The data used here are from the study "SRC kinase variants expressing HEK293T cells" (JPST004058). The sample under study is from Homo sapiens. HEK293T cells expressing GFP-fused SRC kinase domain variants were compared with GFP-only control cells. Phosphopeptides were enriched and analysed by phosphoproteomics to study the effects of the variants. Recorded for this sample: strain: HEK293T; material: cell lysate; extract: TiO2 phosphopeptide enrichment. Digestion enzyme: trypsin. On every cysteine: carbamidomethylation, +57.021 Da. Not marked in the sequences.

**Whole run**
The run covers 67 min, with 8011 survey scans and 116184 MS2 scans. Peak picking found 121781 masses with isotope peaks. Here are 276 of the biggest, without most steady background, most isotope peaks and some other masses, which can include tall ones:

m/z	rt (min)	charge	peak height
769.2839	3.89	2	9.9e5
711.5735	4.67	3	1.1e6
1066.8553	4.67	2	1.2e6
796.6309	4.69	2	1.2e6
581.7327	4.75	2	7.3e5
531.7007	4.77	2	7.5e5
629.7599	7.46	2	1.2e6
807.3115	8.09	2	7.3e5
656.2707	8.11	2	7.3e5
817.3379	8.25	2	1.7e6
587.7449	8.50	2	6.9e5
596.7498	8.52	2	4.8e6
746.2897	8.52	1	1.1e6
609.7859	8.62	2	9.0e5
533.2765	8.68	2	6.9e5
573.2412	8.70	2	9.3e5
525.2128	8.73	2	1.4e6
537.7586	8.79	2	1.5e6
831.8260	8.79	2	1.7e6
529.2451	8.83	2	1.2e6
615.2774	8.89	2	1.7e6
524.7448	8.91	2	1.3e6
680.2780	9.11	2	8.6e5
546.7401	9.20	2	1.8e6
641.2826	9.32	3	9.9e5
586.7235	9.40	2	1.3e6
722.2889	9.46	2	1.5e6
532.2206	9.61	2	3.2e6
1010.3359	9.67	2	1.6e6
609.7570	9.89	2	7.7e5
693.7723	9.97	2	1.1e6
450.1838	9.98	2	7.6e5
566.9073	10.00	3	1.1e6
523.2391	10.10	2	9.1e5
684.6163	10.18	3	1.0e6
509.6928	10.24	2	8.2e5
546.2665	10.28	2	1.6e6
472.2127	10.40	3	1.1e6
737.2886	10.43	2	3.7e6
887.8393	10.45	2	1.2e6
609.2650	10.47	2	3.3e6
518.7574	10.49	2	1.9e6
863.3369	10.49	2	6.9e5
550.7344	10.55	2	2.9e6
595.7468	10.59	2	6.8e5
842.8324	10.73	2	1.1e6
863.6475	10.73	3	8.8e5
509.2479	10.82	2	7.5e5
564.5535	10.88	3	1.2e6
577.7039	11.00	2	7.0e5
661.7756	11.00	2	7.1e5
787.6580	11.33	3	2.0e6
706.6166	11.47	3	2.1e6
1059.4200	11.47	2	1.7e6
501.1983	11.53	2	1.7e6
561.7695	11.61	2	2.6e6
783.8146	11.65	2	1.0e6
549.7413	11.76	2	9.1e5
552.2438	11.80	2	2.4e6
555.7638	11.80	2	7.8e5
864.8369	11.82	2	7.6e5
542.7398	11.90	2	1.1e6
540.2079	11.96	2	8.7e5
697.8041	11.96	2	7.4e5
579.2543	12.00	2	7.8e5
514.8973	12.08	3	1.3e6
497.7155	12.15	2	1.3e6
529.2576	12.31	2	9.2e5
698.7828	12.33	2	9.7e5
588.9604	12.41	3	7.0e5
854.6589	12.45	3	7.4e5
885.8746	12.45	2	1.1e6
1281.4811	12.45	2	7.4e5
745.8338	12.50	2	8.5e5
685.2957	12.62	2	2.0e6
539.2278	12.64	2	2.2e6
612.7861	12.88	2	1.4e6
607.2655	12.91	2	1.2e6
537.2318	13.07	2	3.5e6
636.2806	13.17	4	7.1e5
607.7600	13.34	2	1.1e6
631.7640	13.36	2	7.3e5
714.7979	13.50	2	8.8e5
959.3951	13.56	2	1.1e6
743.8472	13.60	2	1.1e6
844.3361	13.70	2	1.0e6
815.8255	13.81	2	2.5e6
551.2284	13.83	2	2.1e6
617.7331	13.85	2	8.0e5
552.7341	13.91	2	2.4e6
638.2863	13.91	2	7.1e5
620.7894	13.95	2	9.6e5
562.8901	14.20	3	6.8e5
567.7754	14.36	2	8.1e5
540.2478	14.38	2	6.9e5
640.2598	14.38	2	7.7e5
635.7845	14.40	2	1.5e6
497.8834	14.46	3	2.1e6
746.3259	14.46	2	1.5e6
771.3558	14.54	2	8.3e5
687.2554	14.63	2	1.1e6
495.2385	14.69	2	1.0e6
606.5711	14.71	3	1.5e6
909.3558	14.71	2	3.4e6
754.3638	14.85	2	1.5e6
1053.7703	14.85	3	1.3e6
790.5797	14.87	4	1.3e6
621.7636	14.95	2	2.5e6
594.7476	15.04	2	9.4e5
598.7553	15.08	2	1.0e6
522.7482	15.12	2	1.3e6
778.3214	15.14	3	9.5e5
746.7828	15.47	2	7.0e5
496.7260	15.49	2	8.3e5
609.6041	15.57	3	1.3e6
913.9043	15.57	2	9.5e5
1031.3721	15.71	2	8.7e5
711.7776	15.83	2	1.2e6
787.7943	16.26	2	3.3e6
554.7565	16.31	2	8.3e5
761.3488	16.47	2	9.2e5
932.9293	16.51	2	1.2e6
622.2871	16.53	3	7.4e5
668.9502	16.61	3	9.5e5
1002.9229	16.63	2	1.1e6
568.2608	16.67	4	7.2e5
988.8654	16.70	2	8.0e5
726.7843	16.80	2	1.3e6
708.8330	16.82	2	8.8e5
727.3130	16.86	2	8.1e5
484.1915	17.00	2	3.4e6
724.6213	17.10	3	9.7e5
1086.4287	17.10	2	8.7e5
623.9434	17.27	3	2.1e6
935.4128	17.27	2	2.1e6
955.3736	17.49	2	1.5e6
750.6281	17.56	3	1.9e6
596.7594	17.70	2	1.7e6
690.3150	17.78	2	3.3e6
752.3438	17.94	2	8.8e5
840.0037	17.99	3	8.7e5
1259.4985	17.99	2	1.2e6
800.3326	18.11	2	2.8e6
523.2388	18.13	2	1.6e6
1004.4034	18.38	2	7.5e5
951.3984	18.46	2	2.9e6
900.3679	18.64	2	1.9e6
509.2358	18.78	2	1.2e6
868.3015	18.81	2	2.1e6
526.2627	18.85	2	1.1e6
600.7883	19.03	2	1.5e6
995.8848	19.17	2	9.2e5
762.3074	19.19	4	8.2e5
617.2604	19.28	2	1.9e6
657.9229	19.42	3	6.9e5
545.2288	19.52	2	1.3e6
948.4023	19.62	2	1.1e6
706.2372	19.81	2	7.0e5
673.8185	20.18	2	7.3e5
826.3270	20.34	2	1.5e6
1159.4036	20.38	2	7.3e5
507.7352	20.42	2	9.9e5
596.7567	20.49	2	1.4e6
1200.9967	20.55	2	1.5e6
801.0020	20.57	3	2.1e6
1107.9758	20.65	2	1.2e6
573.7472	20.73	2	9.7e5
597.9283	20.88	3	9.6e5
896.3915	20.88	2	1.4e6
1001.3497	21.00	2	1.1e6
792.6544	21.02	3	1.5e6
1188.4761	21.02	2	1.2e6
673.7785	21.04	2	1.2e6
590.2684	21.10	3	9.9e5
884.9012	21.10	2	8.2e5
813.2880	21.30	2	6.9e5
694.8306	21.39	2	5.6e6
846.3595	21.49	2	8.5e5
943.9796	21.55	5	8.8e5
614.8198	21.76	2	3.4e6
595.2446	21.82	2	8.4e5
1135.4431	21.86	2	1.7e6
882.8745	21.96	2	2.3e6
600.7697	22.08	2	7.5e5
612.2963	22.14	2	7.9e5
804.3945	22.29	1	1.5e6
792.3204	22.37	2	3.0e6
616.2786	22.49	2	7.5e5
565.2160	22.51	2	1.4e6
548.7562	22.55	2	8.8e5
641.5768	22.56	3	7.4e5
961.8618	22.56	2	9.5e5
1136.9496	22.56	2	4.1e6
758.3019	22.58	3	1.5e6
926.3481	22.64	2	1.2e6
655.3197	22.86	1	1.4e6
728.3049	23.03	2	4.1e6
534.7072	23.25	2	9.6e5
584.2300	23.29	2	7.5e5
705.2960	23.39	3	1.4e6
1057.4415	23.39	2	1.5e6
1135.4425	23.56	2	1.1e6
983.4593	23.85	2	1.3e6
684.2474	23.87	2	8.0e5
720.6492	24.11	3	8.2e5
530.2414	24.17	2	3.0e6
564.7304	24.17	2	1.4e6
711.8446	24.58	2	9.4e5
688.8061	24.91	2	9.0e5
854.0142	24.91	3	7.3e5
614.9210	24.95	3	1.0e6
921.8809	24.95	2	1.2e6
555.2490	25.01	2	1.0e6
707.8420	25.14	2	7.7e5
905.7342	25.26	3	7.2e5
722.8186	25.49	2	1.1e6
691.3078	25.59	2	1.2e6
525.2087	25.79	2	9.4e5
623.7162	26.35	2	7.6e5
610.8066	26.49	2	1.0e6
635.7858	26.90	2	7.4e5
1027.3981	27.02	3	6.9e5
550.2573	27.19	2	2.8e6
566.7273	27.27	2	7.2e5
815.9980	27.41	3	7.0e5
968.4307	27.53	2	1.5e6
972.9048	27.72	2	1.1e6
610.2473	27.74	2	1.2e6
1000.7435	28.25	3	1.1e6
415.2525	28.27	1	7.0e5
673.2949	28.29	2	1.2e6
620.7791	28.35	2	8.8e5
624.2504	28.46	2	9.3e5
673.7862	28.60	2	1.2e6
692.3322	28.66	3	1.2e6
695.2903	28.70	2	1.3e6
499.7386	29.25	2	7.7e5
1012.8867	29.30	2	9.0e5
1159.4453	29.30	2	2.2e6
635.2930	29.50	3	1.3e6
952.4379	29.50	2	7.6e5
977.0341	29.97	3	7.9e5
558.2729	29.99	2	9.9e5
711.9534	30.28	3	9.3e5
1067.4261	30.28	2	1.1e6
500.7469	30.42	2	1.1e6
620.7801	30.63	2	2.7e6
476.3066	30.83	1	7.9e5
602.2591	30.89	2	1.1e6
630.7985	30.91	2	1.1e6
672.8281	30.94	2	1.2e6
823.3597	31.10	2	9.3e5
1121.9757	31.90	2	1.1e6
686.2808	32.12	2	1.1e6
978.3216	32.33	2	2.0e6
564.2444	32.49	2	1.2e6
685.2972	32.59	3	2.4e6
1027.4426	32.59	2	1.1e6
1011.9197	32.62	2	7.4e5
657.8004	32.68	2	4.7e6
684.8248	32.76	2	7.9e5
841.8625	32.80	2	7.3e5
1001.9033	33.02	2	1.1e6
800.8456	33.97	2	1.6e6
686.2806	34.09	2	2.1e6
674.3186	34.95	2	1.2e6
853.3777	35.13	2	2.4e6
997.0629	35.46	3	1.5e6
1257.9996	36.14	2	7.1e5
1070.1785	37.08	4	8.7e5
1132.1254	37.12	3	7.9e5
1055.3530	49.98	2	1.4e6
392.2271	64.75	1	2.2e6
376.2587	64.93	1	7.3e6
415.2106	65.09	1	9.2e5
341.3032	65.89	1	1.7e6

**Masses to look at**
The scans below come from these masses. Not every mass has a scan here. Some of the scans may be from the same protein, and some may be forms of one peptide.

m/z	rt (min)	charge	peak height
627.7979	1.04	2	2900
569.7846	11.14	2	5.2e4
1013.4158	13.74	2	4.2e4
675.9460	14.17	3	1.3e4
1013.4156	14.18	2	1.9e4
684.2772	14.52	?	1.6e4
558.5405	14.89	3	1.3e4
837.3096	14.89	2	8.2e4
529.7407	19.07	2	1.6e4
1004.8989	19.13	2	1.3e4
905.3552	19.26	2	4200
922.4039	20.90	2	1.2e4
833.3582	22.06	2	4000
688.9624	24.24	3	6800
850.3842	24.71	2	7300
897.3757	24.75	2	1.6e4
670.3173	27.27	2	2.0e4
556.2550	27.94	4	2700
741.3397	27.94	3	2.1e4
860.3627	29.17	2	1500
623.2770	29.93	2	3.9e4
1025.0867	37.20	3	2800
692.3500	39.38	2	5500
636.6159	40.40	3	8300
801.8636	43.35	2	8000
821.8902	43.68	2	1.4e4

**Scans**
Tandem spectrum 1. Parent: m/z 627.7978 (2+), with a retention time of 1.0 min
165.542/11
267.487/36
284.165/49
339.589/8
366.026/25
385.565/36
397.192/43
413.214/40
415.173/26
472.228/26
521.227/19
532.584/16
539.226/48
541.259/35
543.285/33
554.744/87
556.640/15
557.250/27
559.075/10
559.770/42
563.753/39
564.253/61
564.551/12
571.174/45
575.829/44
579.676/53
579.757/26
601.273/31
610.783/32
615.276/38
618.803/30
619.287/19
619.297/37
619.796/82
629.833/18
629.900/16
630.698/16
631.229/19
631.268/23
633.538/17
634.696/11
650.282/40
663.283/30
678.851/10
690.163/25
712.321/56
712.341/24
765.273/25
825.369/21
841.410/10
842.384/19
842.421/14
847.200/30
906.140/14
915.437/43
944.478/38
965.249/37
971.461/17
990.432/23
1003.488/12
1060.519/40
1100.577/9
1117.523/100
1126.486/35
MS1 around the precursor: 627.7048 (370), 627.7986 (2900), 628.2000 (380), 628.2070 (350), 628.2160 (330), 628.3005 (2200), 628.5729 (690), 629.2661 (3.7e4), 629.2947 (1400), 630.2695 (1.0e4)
Putative peptide: HGGYKPSDEHK
Chance of being right: 98%
Ion assignments:
ion	m/z
y3	413.21
y5	615.28
y6	712.32
y8	1003.49
y9	1060.52
y10	1117.52
b4	415.17
b8	842.38
b10^2+	554.74
precursor-H2O^2+	618.80
precursor-NH3^2+	619.29

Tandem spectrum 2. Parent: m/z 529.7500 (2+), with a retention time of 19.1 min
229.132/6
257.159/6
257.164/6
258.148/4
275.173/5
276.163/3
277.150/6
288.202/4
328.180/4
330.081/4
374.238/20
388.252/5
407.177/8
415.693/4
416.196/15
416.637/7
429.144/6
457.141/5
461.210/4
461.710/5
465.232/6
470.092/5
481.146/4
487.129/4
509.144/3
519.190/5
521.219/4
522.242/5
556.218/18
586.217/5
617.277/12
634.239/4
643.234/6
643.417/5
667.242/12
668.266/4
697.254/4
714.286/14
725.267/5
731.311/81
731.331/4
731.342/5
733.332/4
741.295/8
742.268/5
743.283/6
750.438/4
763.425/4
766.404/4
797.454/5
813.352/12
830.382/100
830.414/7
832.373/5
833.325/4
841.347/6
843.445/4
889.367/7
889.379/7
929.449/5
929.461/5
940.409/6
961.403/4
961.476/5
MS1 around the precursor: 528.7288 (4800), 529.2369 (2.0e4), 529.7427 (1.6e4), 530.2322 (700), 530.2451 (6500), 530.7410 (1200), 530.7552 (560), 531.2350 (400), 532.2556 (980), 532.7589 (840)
Putative peptide: EVVNY(ph)VQK
Chance of being right: 99%
Ion assignments:
ion	m/z
y2	275.17
y3	374.24
y4	617.28
y5	731.31
y6	830.38
y6^2+	415.69
y7	929.45
y7^2+	465.23
b3	328.18
y2-H2O	257.16
y2-NH3	258.15
y5-NH3	714.29
y6-NH3	813.35
y6-NH3^2+	407.18
b5-H2O	667.24
VVNY(ph) internal	556.22

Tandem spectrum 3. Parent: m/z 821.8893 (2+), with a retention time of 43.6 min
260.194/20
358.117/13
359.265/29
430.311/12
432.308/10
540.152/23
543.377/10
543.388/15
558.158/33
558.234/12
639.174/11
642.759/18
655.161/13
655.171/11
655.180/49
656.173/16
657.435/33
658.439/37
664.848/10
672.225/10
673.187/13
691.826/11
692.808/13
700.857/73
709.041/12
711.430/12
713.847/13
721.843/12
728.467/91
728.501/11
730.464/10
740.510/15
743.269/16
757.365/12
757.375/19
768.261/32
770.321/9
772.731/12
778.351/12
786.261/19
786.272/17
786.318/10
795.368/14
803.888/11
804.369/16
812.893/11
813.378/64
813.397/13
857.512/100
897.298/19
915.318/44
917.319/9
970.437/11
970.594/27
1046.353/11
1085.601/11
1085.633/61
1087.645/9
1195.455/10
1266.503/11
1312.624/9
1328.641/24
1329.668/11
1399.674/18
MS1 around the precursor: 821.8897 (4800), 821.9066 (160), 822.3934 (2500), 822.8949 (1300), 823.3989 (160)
Putative peptide: ENAY(ph)DLEANLAVLK
Chance of being right: 99%
Ion assignments:
ion	m/z
y2	260.19
y3	359.27
y4	430.31
y5	543.39
y6	657.44
y7	728.47
y8	857.51
y9	970.59
y10	1085.63
y11	1328.64
y12	1399.67
y13^2+	757.37
b4	558.16
b5	673.19
b6	786.27
b7	915.32
y7-NH3	711.43
y12-NH3^2+	691.83
b4-H2O	540.15
b5-H2O	655.18
b6-H2O	768.26
b7-H2O	897.30
b10-H2O	1195.46
b11-H2O	1266.50
precursor-H2O^2+	812.89
precursor-NH3^2+	813.38
precursor-H2O^2+ isotope	813.40

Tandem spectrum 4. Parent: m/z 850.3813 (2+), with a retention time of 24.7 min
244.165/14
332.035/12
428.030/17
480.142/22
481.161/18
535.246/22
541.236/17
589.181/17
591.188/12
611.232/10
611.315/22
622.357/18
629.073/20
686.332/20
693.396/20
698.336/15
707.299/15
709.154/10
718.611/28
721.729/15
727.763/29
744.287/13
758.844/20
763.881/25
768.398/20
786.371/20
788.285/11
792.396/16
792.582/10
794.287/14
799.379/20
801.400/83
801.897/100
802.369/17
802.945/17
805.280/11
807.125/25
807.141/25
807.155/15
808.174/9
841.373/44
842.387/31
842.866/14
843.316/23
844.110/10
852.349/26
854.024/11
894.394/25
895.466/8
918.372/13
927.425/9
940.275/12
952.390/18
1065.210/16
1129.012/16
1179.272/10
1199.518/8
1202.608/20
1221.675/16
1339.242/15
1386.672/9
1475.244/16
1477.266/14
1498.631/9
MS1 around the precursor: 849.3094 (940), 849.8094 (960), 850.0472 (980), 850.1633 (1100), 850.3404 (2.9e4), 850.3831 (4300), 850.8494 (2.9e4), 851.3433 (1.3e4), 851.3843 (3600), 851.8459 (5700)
Putative peptide: SPQS(ph)PGGNICHLGAPK
Chance of being right: 60%
Also possible: S(ph)PQSPGGNICHLGAPK 25%
The peaks do not settle the modification site.
Ion assignments (best match):
ion	m/z
y2	244.17
y6	622.36
y8	895.47
b4	480.14
b8	805.28
b9	918.37
y14-NH3	1498.63
b8-H3PO4	707.30
precursor-H3PO4^2+	801.40
precursor-H2O^2+	841.37
precursor-H3PO4^2+ isotope	801.90

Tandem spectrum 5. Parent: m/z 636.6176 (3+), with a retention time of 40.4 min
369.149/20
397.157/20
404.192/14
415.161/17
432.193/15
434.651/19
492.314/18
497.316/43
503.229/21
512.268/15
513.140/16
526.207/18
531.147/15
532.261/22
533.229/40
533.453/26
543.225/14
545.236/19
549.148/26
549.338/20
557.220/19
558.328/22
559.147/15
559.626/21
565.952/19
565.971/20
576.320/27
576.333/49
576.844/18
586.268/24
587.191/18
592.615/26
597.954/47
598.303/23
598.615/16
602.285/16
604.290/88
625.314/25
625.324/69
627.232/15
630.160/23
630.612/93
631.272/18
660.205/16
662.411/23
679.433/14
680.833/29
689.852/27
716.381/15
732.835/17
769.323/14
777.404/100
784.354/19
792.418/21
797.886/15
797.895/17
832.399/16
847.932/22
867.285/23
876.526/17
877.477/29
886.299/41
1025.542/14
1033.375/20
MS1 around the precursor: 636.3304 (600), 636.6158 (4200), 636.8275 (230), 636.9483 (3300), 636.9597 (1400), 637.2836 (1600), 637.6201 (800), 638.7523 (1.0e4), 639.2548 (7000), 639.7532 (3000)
Putative peptide: QSS(ph)FEPEFVIS(ph)PRPK
Chance of being right: 55%
Also possible: QS(ph)SFEPEFVIS(ph)PRPK 30%
The peaks do not settle the modification site.
Ion assignments (best match):
ion	m/z
y4	497.32
y6	777.40
y8^2+	512.27
y10^2+	625.32
y11^2+	689.85
y6-H3PO4	679.43
y10-H3PO4^2+	576.33
y11-H2O^2+	680.83
y13-H3PO4^2+	797.89
b4-H3PO4	432.19
b4-NH3	513.14
b7-H2O	867.29
precursor-H2O^3+	630.61
SS(ph)FE internal	531.15

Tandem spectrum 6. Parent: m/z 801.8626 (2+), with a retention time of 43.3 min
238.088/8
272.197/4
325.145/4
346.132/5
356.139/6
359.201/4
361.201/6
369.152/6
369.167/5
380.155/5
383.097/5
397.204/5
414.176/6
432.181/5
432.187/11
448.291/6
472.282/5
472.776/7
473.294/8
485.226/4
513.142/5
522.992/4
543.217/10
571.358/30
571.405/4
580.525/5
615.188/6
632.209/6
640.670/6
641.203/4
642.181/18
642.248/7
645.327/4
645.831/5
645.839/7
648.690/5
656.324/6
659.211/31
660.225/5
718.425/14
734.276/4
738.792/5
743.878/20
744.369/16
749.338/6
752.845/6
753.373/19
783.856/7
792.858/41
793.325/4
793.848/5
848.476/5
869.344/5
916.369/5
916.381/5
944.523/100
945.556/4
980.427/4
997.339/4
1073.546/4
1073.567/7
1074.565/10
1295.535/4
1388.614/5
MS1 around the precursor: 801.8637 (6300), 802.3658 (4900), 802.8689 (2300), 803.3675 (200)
Putative peptide: QSS(ph)FEPEFVISPR
Chance of being right: 55%
Also possible: QS(ph)SFEPEFVISPR 40%
The peaks do not settle the modification site.
Ion assignments (best match):
ion	m/z
y3	359.20
y5	571.36
y6	718.43
y8	944.52
y9	1073.57
b3	383.10
b5	659.21
y11-H3PO4^2+	645.33
b4-H3PO4	432.19
b4-NH3	513.14
b5-H2O	641.20
b5-NH3	642.18
precursor-H2O^2+	792.86
y11-H3PO4^2+ isotope	645.83

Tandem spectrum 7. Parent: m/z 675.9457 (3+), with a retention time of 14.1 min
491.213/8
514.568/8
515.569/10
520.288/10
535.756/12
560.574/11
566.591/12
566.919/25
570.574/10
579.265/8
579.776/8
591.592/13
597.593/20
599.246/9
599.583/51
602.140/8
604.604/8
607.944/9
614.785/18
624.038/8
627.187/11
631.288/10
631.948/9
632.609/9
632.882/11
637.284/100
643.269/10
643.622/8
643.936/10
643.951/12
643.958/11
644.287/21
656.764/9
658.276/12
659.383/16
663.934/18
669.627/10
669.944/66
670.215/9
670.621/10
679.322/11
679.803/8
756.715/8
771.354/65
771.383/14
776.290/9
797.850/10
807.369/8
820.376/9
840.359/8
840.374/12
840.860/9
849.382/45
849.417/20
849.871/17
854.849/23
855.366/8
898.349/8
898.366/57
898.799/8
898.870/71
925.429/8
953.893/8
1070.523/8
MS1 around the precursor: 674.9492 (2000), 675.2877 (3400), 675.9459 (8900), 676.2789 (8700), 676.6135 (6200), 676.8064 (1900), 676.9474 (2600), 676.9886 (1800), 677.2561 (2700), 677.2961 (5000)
Putative peptide: TESS(ph)PSEASQHSMQSPQK
Chance of being right: 85%
Ion assignments:
ion	m/z
y9	1070.52
y9^2+	535.76
y10^2+	579.27
y11^2+	614.79
y12^2+	679.32
y14^2+	771.35
y15^2+	854.85
y16^2+	898.37
y16^3+	599.25
y8-NH3	925.43
y16-H3PO4^2+	849.38
y17-H2O^2+	953.89
precursor-H2O^3+	669.94
y16^2+ isotope	898.87

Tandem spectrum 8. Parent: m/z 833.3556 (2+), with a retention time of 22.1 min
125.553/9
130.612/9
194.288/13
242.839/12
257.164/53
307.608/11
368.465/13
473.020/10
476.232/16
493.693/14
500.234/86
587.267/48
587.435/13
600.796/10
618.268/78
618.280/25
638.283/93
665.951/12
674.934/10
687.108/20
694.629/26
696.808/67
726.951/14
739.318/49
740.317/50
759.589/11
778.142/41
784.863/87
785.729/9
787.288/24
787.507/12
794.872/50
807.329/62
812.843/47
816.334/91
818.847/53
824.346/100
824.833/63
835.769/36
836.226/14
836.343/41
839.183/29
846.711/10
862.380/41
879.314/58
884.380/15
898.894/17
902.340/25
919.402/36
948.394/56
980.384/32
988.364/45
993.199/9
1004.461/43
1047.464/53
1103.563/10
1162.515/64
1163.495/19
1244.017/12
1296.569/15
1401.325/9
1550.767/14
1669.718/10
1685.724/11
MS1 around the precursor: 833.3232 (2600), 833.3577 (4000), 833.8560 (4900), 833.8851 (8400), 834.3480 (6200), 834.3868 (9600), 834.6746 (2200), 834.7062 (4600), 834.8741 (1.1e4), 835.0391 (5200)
Putative peptide: STSDLDKDDASY(ph)LR
Chance of being right: 90%
Ion assignments:
ion	m/z
y4	618.27
y8	1047.46
y10^2+	638.28
y12^2+	739.32
b8	862.38
y7-NH3	902.34
precursor-H2O^2+	824.35
precursor-NH3^2+	824.83

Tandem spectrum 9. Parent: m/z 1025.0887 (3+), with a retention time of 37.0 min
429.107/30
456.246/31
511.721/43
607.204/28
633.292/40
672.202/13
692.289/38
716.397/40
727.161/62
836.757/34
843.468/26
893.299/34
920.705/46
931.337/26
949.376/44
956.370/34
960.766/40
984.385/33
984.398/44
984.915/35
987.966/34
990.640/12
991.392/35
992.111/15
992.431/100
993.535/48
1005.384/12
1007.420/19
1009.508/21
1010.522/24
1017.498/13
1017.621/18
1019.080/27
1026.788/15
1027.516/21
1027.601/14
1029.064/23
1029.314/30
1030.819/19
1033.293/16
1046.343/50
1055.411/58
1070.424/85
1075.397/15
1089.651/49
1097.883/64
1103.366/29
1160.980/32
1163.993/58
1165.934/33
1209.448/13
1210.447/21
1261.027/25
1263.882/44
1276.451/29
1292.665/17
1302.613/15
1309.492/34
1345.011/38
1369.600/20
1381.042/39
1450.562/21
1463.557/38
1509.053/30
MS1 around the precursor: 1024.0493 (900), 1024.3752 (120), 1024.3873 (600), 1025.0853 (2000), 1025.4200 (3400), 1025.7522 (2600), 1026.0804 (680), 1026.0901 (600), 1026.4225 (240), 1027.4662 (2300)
Putative peptide: ALEAASLSQHPPSLCIS(ph)DS(ph)EEEEEER
Chance of being right: 30%
Also possible: ALEAASLSQHPPS(ph)LCIS(ph)DSEEEEEER 20%
The peaks do not settle the modification site.
Ion assignments (best match):
ion	m/z
y7	949.38
y18^2+	1165.93
y19^2+	1209.45
y22^2+	1345.01
b5	456.25
y9-H2O^2+	607.20
y16-H3PO4^2+	984.39
precursor-H3PO4^3+	992.43
precursor-H2O^3+	1019.08

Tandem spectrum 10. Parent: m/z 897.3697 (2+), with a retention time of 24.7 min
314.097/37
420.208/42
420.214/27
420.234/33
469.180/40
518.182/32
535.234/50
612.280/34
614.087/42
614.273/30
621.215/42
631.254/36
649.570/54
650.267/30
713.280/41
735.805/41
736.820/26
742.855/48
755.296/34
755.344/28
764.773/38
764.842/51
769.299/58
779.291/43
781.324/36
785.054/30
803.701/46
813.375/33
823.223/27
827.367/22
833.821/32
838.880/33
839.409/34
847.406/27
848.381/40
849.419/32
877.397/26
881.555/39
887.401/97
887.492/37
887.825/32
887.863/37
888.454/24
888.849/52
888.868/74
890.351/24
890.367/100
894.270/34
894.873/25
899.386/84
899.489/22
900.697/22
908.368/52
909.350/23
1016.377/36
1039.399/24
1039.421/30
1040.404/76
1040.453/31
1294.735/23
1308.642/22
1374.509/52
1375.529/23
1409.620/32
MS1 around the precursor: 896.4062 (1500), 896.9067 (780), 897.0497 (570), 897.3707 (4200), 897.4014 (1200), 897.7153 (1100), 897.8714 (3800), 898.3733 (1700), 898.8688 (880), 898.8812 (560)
Putative peptide: KGAY(ph)AAIMEEDDEGSK
Chance of being right: 90%
Ion assignments:
ion	m/z
y4	420.21
y5	535.23
y6	650.27
y7	779.29
y9	1039.40
y13^2+	769.30
b7	755.34
b12	1374.51
y8-H2O	890.35
precursor-H3PO4^2+	848.38
precursor-NH3^2+	888.85

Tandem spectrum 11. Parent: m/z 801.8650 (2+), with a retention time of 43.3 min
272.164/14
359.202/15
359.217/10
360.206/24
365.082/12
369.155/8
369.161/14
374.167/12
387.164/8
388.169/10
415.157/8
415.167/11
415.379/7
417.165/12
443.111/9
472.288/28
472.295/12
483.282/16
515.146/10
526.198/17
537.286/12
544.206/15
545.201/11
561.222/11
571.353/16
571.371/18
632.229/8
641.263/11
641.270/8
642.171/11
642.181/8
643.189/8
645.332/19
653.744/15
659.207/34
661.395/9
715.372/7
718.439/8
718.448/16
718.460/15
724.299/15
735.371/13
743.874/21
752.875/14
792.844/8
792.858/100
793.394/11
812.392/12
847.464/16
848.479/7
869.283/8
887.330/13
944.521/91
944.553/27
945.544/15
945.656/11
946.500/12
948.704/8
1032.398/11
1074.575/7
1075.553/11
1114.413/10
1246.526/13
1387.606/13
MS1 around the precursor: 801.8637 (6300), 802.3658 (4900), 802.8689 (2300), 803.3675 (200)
Putative peptide: QSS(ph)FEPEFVISPR
Chance of being right: 75%
Also possible: QS(ph)SFEPEFVISPR 20%
The peaks do not settle the modification site.
Ion assignments (best match):
ion	m/z
y3	359.20
y4	472.29
y5	571.35
y6	718.44
y7	847.46
y8	944.52
y9^2+	537.29
y11	1387.61
b5	659.21
y11-H3PO4^2+	645.33
b3-H2O	365.08
b5-H3PO4	561.22
b5-NH3	642.18
b9-NH3	1114.41
precursor-H3PO4^2+	752.88
precursor-H2O^2+	792.86

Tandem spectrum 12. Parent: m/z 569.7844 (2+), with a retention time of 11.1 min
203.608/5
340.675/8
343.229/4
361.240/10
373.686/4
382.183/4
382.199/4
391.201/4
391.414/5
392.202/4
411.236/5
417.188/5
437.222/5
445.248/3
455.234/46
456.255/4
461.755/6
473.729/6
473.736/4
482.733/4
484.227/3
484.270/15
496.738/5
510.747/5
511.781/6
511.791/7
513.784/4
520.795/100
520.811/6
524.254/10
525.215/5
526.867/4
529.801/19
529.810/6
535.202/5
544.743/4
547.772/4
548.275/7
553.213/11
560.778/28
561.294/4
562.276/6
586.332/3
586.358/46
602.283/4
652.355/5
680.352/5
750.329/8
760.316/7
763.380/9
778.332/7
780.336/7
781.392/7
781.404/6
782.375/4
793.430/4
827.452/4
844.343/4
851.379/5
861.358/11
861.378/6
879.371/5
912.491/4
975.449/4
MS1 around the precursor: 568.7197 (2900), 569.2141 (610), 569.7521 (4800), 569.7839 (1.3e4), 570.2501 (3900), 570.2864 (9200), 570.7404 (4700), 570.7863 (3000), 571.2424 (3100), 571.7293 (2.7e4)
Putative peptide: TRQS(ph)PQTLK
Chance of being right: 85%
Also possible: T(ph)RQSPQTLK 10%
The peaks do not settle the modification site.
Ion assignments (best match):
ion	m/z
y3	361.24
y5	586.36
b4	553.21
b6	778.33
b7	879.37
b8^2+	496.74
y3-H2O	343.23
y8-NH3^2+	510.75
b4-H3PO4	455.23
b4-H2O	535.20
b6-H3PO4	680.35
b6-H2O	760.32
b6-H3PO4^2+	340.68
b7-H3PO4	781.39
b7-H2O	861.36
b7-H3PO4^2+	391.20
b8-NH3	975.45
a4	525.22
a6	750.33
a7	851.38
precursor-H3PO4^2+	520.80
precursor-H2O^2+	560.78

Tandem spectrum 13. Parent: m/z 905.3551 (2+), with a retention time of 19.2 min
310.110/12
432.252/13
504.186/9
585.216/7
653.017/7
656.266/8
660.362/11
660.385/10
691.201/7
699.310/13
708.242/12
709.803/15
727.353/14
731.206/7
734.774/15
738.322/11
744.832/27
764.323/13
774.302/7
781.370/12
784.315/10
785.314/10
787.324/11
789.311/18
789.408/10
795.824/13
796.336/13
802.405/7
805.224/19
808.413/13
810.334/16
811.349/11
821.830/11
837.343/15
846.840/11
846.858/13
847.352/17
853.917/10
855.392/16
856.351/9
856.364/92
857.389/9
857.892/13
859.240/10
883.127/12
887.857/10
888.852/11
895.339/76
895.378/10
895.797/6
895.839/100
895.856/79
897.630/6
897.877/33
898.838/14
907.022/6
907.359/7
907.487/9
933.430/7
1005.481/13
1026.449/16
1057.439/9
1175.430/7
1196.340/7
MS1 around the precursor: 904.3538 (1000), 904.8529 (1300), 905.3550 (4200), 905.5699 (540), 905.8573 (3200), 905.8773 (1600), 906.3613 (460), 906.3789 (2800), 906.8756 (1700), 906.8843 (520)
Putative peptide: (pyro)-QGPPCS(ph)DSEEEVERK
Chance of being right: 90%
Ion assignments:
ion	m/z
y3	432.25
y5	660.36
y6	789.41
y8	1005.48
b7	805.22
precursor-H3PO4^2+	856.36

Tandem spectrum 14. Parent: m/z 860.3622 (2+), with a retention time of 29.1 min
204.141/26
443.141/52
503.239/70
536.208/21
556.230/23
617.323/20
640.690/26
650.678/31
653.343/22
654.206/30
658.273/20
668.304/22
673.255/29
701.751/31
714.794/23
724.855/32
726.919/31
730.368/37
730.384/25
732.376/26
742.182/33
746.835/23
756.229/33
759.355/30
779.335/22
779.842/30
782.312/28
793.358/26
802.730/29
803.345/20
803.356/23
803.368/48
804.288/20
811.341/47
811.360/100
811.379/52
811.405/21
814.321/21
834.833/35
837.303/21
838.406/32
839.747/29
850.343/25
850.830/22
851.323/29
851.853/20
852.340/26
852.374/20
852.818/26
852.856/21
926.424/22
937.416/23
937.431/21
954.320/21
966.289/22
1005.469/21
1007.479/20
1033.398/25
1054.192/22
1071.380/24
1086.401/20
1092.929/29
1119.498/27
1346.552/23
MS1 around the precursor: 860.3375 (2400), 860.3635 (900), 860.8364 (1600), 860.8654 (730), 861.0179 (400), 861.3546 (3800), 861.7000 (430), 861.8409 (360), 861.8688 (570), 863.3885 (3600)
Putative peptide: S(ph)SSLNSGNYLNPACR
Chance of being right: 35%
Also possible: SSSLNS(ph)GNYLNPACR 30%; SSS(ph)LNSGNYLNPACR 15%; SS(ph)SLNSGNYLNPACR 5%
The peaks do not settle the modification site.
Ion assignments (best match):
ion	m/z
y4	503.24
y6	730.37
y8	1007.48
b10-H3PO4	1005.47
b10-NH3	1086.40
b11-H3PO4	1119.50
precursor-H3PO4^2+	811.38
precursor-NH3^2+	851.85

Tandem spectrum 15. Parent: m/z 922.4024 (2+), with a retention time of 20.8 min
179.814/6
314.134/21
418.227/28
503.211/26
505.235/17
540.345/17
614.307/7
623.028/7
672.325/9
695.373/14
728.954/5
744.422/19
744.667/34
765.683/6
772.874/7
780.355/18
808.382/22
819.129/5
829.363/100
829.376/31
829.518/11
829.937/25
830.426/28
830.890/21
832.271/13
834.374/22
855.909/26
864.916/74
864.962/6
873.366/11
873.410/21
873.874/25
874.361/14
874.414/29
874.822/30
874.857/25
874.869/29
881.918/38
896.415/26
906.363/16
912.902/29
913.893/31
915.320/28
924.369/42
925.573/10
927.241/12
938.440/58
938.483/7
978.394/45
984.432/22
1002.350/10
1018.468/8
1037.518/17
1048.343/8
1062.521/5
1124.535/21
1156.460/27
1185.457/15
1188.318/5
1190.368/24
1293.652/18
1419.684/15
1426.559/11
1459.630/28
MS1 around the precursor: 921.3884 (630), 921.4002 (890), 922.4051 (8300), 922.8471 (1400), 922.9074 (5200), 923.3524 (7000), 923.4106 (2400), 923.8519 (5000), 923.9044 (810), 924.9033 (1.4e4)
Putative peptide: DAPTS(ph)PASVASSSSTPSSK
Chance of being right: 85%
Ion assignments:
ion	m/z
y4	418.23
y10	938.44
y11	1037.52
y12	1124.54
y15	1459.63
y17^2+	829.36
b9	906.36
b15	1426.56
b9-H3PO4	808.38
precursor-H3PO4^2+	873.41
precursor-NH3^2+	913.89

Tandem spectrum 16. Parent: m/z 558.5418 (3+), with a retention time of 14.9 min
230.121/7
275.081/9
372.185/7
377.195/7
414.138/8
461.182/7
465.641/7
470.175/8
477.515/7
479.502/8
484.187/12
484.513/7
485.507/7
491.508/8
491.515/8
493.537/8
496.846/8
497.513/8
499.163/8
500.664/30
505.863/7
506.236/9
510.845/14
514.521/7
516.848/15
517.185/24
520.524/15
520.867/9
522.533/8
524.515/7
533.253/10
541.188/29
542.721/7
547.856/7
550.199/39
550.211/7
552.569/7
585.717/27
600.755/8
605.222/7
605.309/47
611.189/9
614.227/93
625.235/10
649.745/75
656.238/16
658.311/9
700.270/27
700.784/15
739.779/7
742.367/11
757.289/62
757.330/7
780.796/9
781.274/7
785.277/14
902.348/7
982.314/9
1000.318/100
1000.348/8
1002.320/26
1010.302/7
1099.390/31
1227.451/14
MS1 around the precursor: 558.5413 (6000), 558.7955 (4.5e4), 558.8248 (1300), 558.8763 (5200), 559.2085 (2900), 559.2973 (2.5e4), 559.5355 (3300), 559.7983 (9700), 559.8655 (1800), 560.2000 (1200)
Putative peptide: NCTAGAVY(ph)TY(ph)HEK
Chance of being right: 99%
Ion assignments:
ion	m/z
y4	656.24
y5	757.29
y6	1000.32
y6^2+	500.66
y7	1099.39
y7^2+	550.20
y8^2+	585.72
y9	1227.45
y9^2+	614.23
y10^2+	649.75
y11^2+	700.27
y12^3+	520.52
b2	275.08
y6-H2O	982.31
y7-H2O^2+	541.19
y9-H2O^2+	605.22
TY(ph)HE internal	611.19

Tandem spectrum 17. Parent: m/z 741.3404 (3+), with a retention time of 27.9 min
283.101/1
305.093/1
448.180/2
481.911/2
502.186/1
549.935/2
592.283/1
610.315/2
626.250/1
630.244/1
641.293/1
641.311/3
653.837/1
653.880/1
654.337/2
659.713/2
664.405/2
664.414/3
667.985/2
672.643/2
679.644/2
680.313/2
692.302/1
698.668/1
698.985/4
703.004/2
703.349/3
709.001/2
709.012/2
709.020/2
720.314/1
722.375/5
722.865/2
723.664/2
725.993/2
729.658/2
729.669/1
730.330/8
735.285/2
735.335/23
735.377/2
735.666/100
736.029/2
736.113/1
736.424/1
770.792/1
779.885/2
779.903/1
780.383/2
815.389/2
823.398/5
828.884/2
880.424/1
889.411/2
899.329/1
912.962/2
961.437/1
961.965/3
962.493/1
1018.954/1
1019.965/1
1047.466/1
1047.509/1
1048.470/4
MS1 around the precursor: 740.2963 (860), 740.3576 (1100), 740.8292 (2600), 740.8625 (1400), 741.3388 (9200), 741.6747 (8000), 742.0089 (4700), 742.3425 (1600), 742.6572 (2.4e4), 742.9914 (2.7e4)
Putative peptide: QGDFESDHSGY(ph)VRPVPVPR
Chance of being right: 99%
Ion assignments:
ion	m/z
y6	664.41
y10^2+	610.32
y11^2+	653.84
y12^2+	722.38
y13^2+	779.89
y14^2+	823.40
y16^2+	961.44
y17^2+	1018.95
y17^3+	679.64
y18^2+	1047.47
b4	448.18
b9^2+	502.19
b3-H2O	283.10
b8-NH3	899.33
b13-H2O^2+	770.79
precursor-H2O^3+	735.34
precursor-NH3^3+	735.67
y11^2+ isotope	654.34
y13^2+ isotope	780.38

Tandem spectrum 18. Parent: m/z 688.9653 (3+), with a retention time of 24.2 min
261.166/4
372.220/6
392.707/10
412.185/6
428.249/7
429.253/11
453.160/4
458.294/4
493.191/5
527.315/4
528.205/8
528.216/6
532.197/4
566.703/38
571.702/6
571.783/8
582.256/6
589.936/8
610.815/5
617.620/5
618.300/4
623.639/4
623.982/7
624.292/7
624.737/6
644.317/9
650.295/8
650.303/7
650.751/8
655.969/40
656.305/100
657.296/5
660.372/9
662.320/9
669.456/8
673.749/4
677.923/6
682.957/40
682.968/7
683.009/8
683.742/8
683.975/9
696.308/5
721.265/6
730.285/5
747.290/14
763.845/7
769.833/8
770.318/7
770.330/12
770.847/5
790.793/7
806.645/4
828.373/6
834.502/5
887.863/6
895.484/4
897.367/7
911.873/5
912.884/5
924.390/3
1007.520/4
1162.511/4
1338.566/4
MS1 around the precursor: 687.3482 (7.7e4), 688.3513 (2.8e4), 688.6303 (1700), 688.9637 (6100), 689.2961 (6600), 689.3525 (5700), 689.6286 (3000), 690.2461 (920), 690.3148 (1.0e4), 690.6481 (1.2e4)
Putative peptide: ERS(ph)PQS(ph)PGGNICHLGAPK
Chance of being right: 60%
Ion assignments:
ion	m/z
y4	372.22
y8	895.48
y12^2+	610.82
b13^2+	790.79
b4-H2O	532.20
b6-H3PO4	747.29
precursor-H3PO4^3+	656.31
precursor-H2O^3+	682.96

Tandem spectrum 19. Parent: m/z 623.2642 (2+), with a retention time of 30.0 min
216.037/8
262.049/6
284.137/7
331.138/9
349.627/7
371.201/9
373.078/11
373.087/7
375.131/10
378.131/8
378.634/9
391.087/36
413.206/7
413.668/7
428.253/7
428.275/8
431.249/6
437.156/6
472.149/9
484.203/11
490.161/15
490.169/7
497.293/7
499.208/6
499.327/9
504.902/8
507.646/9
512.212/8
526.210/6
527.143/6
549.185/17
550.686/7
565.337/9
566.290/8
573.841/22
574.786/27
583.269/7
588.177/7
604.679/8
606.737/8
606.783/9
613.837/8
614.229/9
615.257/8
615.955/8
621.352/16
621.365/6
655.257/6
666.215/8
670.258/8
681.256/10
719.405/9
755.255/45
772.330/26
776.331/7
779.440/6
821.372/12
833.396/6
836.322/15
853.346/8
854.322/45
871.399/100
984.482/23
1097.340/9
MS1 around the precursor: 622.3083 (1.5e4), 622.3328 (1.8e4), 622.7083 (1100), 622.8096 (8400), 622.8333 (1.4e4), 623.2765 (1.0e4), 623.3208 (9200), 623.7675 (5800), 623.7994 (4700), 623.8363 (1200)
Putative peptide: KATVY(ph)EVIY(ph)
Chance of being right: 90%
Ion assignments:
ion	m/z
y1	262.05
y2	375.13
b6	772.33
b7	871.40
b8	984.48
VY(ph)E internal	472.15

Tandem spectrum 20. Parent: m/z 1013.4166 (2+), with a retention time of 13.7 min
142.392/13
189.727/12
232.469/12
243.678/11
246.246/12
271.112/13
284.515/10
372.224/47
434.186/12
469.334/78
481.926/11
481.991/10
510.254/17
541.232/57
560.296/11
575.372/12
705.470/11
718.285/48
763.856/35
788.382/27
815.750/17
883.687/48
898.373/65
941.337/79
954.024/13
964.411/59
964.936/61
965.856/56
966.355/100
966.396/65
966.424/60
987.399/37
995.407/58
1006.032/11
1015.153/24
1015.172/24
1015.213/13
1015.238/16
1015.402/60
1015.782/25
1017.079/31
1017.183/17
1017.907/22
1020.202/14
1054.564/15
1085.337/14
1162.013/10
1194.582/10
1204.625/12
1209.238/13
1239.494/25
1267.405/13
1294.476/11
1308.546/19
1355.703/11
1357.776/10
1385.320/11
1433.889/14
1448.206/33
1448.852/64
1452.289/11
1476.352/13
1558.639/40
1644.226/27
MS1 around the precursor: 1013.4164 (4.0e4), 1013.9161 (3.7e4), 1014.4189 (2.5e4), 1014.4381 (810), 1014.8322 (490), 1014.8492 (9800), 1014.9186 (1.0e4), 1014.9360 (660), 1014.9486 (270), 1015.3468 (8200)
Putative peptide: TESSPSEASQHSMQS(ph)PQK
Chance of being right: 35%
Also possible: TESSPSEASQHS(ph)MQSPQK 20%
The peaks do not settle the modification site.
Ion assignments (best match):
ion	m/z
y3	372.22
y11	1308.55
y16^2+	898.37
b7	718.29
b10-NH3	987.40
precursor-H3PO4^2+	964.41

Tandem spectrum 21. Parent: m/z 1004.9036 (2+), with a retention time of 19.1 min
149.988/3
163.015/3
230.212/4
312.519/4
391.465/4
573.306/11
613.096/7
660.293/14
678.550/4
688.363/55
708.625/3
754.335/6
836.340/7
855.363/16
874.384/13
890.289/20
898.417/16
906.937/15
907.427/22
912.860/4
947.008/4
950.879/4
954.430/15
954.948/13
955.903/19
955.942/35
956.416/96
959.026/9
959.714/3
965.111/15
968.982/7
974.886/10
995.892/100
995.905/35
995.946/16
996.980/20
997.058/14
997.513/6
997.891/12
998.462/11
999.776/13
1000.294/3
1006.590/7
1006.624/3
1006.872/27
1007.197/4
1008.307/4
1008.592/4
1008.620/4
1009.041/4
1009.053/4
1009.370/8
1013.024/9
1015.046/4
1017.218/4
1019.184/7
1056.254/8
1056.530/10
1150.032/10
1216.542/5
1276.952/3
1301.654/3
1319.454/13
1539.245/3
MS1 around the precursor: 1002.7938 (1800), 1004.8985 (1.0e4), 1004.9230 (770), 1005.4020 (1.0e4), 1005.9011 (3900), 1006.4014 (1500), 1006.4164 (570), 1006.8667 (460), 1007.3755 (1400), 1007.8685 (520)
Putative peptide: ERESSANNS(ph)VS(ph)PSESLR
Chance of being right: 75%
Also possible: ERESS(ph)ANNSVS(ph)PSESLR 5%; ERES(ph)SANNSVS(ph)PSESLR 5%
The peaks do not settle the modification site.
Ion assignments (best match):
ion	m/z
y6	688.36
y7	855.36
y8	954.43
b6	660.29
y5-H2O	573.31
precursor-H3PO4^2+	955.90
precursor-H2O^2+	995.91

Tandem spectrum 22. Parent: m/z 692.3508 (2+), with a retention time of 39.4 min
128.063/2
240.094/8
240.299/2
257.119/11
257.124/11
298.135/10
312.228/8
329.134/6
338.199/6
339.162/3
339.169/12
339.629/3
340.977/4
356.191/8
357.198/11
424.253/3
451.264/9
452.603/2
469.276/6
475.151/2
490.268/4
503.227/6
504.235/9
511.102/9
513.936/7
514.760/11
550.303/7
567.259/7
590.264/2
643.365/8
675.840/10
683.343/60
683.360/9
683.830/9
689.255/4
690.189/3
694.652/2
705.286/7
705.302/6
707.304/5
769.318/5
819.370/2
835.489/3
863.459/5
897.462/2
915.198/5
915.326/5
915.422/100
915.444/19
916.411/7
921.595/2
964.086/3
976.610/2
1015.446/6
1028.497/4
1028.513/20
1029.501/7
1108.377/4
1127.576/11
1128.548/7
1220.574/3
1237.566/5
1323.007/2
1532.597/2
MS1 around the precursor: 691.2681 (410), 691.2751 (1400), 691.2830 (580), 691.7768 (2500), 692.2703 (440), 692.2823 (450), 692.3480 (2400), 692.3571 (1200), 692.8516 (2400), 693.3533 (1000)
Putative peptide: QQVLPLDSIY(ph)K
Chance of being right: 99%
Ion assignments:
ion	m/z
y3	503.23
y4	590.26
y5	705.29
y7	915.42
y8	1028.51
y8^2+	514.76
y9	1127.58
b2	257.12
b3	356.19
b4	469.28
b2-NH3	240.09
b3-NH3	339.17
b4-H2O	451.26
b8-H2O	863.46
b10-NH3	1220.57
precursor-H3PO4^2+	643.37
precursor-H2O^2+	683.34
precursor-NH3^2+	683.83
PLDSIY(ph) internal	769.32

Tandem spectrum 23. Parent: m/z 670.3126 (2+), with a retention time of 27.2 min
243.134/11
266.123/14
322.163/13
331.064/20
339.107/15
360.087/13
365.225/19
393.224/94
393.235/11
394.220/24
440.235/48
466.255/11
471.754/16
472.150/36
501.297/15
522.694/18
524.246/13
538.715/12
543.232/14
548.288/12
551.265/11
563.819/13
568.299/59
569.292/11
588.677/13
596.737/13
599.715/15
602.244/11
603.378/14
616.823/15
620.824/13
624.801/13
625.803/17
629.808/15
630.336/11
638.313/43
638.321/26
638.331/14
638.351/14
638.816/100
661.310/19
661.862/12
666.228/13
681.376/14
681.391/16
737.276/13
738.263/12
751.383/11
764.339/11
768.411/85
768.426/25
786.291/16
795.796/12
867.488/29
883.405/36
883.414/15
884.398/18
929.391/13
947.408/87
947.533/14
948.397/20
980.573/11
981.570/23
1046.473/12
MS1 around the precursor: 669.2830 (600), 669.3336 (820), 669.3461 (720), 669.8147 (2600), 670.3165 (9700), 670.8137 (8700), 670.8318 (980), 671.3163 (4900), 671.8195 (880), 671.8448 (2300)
Putative peptide: DY(ph)LVSLQHQR picked at isotope +1
Chance of being right: 85%
Ion assignments:
ion	m/z
y3	440.24
y4	568.30
y5	681.38
y6	768.41
y7	867.49
y8	980.57
b3	472.15
y4-NH3	551.27
y6-NH3	751.38
a2	331.06
precursor-H3PO4^2+	620.82
precursor-NH3^2+	661.31
y8 isotope	981.57

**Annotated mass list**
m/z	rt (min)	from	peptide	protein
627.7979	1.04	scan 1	HGGYKPSDEHK	CKB
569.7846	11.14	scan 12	TRQS(ph)PQTLK (site uncertain)	VRK3
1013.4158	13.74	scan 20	TESSPSEASQHSMQS(ph)PQK (only a guess)	SCML2, if the peptide is right
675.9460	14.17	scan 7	TESS(ph)PSEASQHSMQSPQK	SCML2
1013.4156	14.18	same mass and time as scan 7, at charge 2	TESS(ph)PSEASQHSMQSPQK	SCML2
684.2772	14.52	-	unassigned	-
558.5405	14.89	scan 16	NCTAGAVY(ph)TY(ph)HEK	NOSIP
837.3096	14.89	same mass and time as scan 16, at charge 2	NCTAGAVY(ph)TY(ph)HEK	NOSIP
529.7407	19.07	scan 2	EVVNY(ph)VQK	RMI1
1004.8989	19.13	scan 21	ERESSANNS(ph)VS(ph)PSESLR (site uncertain)	TLE3
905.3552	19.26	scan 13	(pyro)-QGPPCS(ph)DSEEEVERK	RRP8
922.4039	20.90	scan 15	DAPTS(ph)PASVASSSSTPSSK	TLE3
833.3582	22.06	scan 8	STSDLDKDDASY(ph)LR	CEP192
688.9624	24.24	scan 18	ERS(ph)PQS(ph)PGGNICHLGAPK (uncertain)	ZNF576, if the peptide is right
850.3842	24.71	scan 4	SPQS(ph)PGGNICHLGAPK (site uncertain)	ZNF576
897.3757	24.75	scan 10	KGAY(ph)AAIMEEDDEGSK	CHD8
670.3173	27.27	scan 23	DY(ph)LVSLQHQR picked at isotope +1	TNIK
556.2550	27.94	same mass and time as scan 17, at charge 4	QGDFESDHSGY(ph)VRPVPVPR	SMCHD1
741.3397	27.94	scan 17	QGDFESDHSGY(ph)VRPVPVPR	SMCHD1
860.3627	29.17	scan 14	S(ph)SSLNSGNYLNPACR (site uncertain)	SCML2
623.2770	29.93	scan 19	KATVY(ph)EVIY(ph)	TLE3 (or a close relative)
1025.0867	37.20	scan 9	ALEAASLSQHPPSLCIS(ph)DS(ph)EEEEEER (only a guess)	RRP8, if the peptide is right
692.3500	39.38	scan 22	QQVLPLDSIY(ph)K	SMCHD1
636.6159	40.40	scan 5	QSS(ph)FEPEFVIS(ph)PRPK (site uncertain)	RMI1
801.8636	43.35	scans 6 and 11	QSS(ph)FEPEFVISPR (site uncertain)	RMI1
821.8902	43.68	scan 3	ENAY(ph)DLEANLAVLK	EIF3K

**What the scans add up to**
- Scans 2, 5, 6 and 11: 3 peptides of RecQ-mediated genome instability protein 1 (RMI1, Q9H9A7). These scans cover residues 282-296 and 446-453 of its 625 residues.
- Scans 7 and 14: 2 peptides of Sex comb on midleg-like protein 2 (SCML2, Q9UQR0). These scans cover residues 253-270 and 546-560 of its 700 residues. Scan 20 may belong here too.
- Scans 15, 19 and 21: 3 peptides of Transducin-like enhancer protein 3 (TLE3, Q04726). These scans cover residues 193-209, 282-300 and 764-772 of its 772 residues. 1 of the peptides could also come from a close relative.
- Scans 17 and 22: 2 peptides of Structural maintenance of chromosomes flexible hinge domain-containing protein 1 (SMCHD1, A6NHR9). These scans cover residues 208-226 and 1771-1781 of its 2005 residues.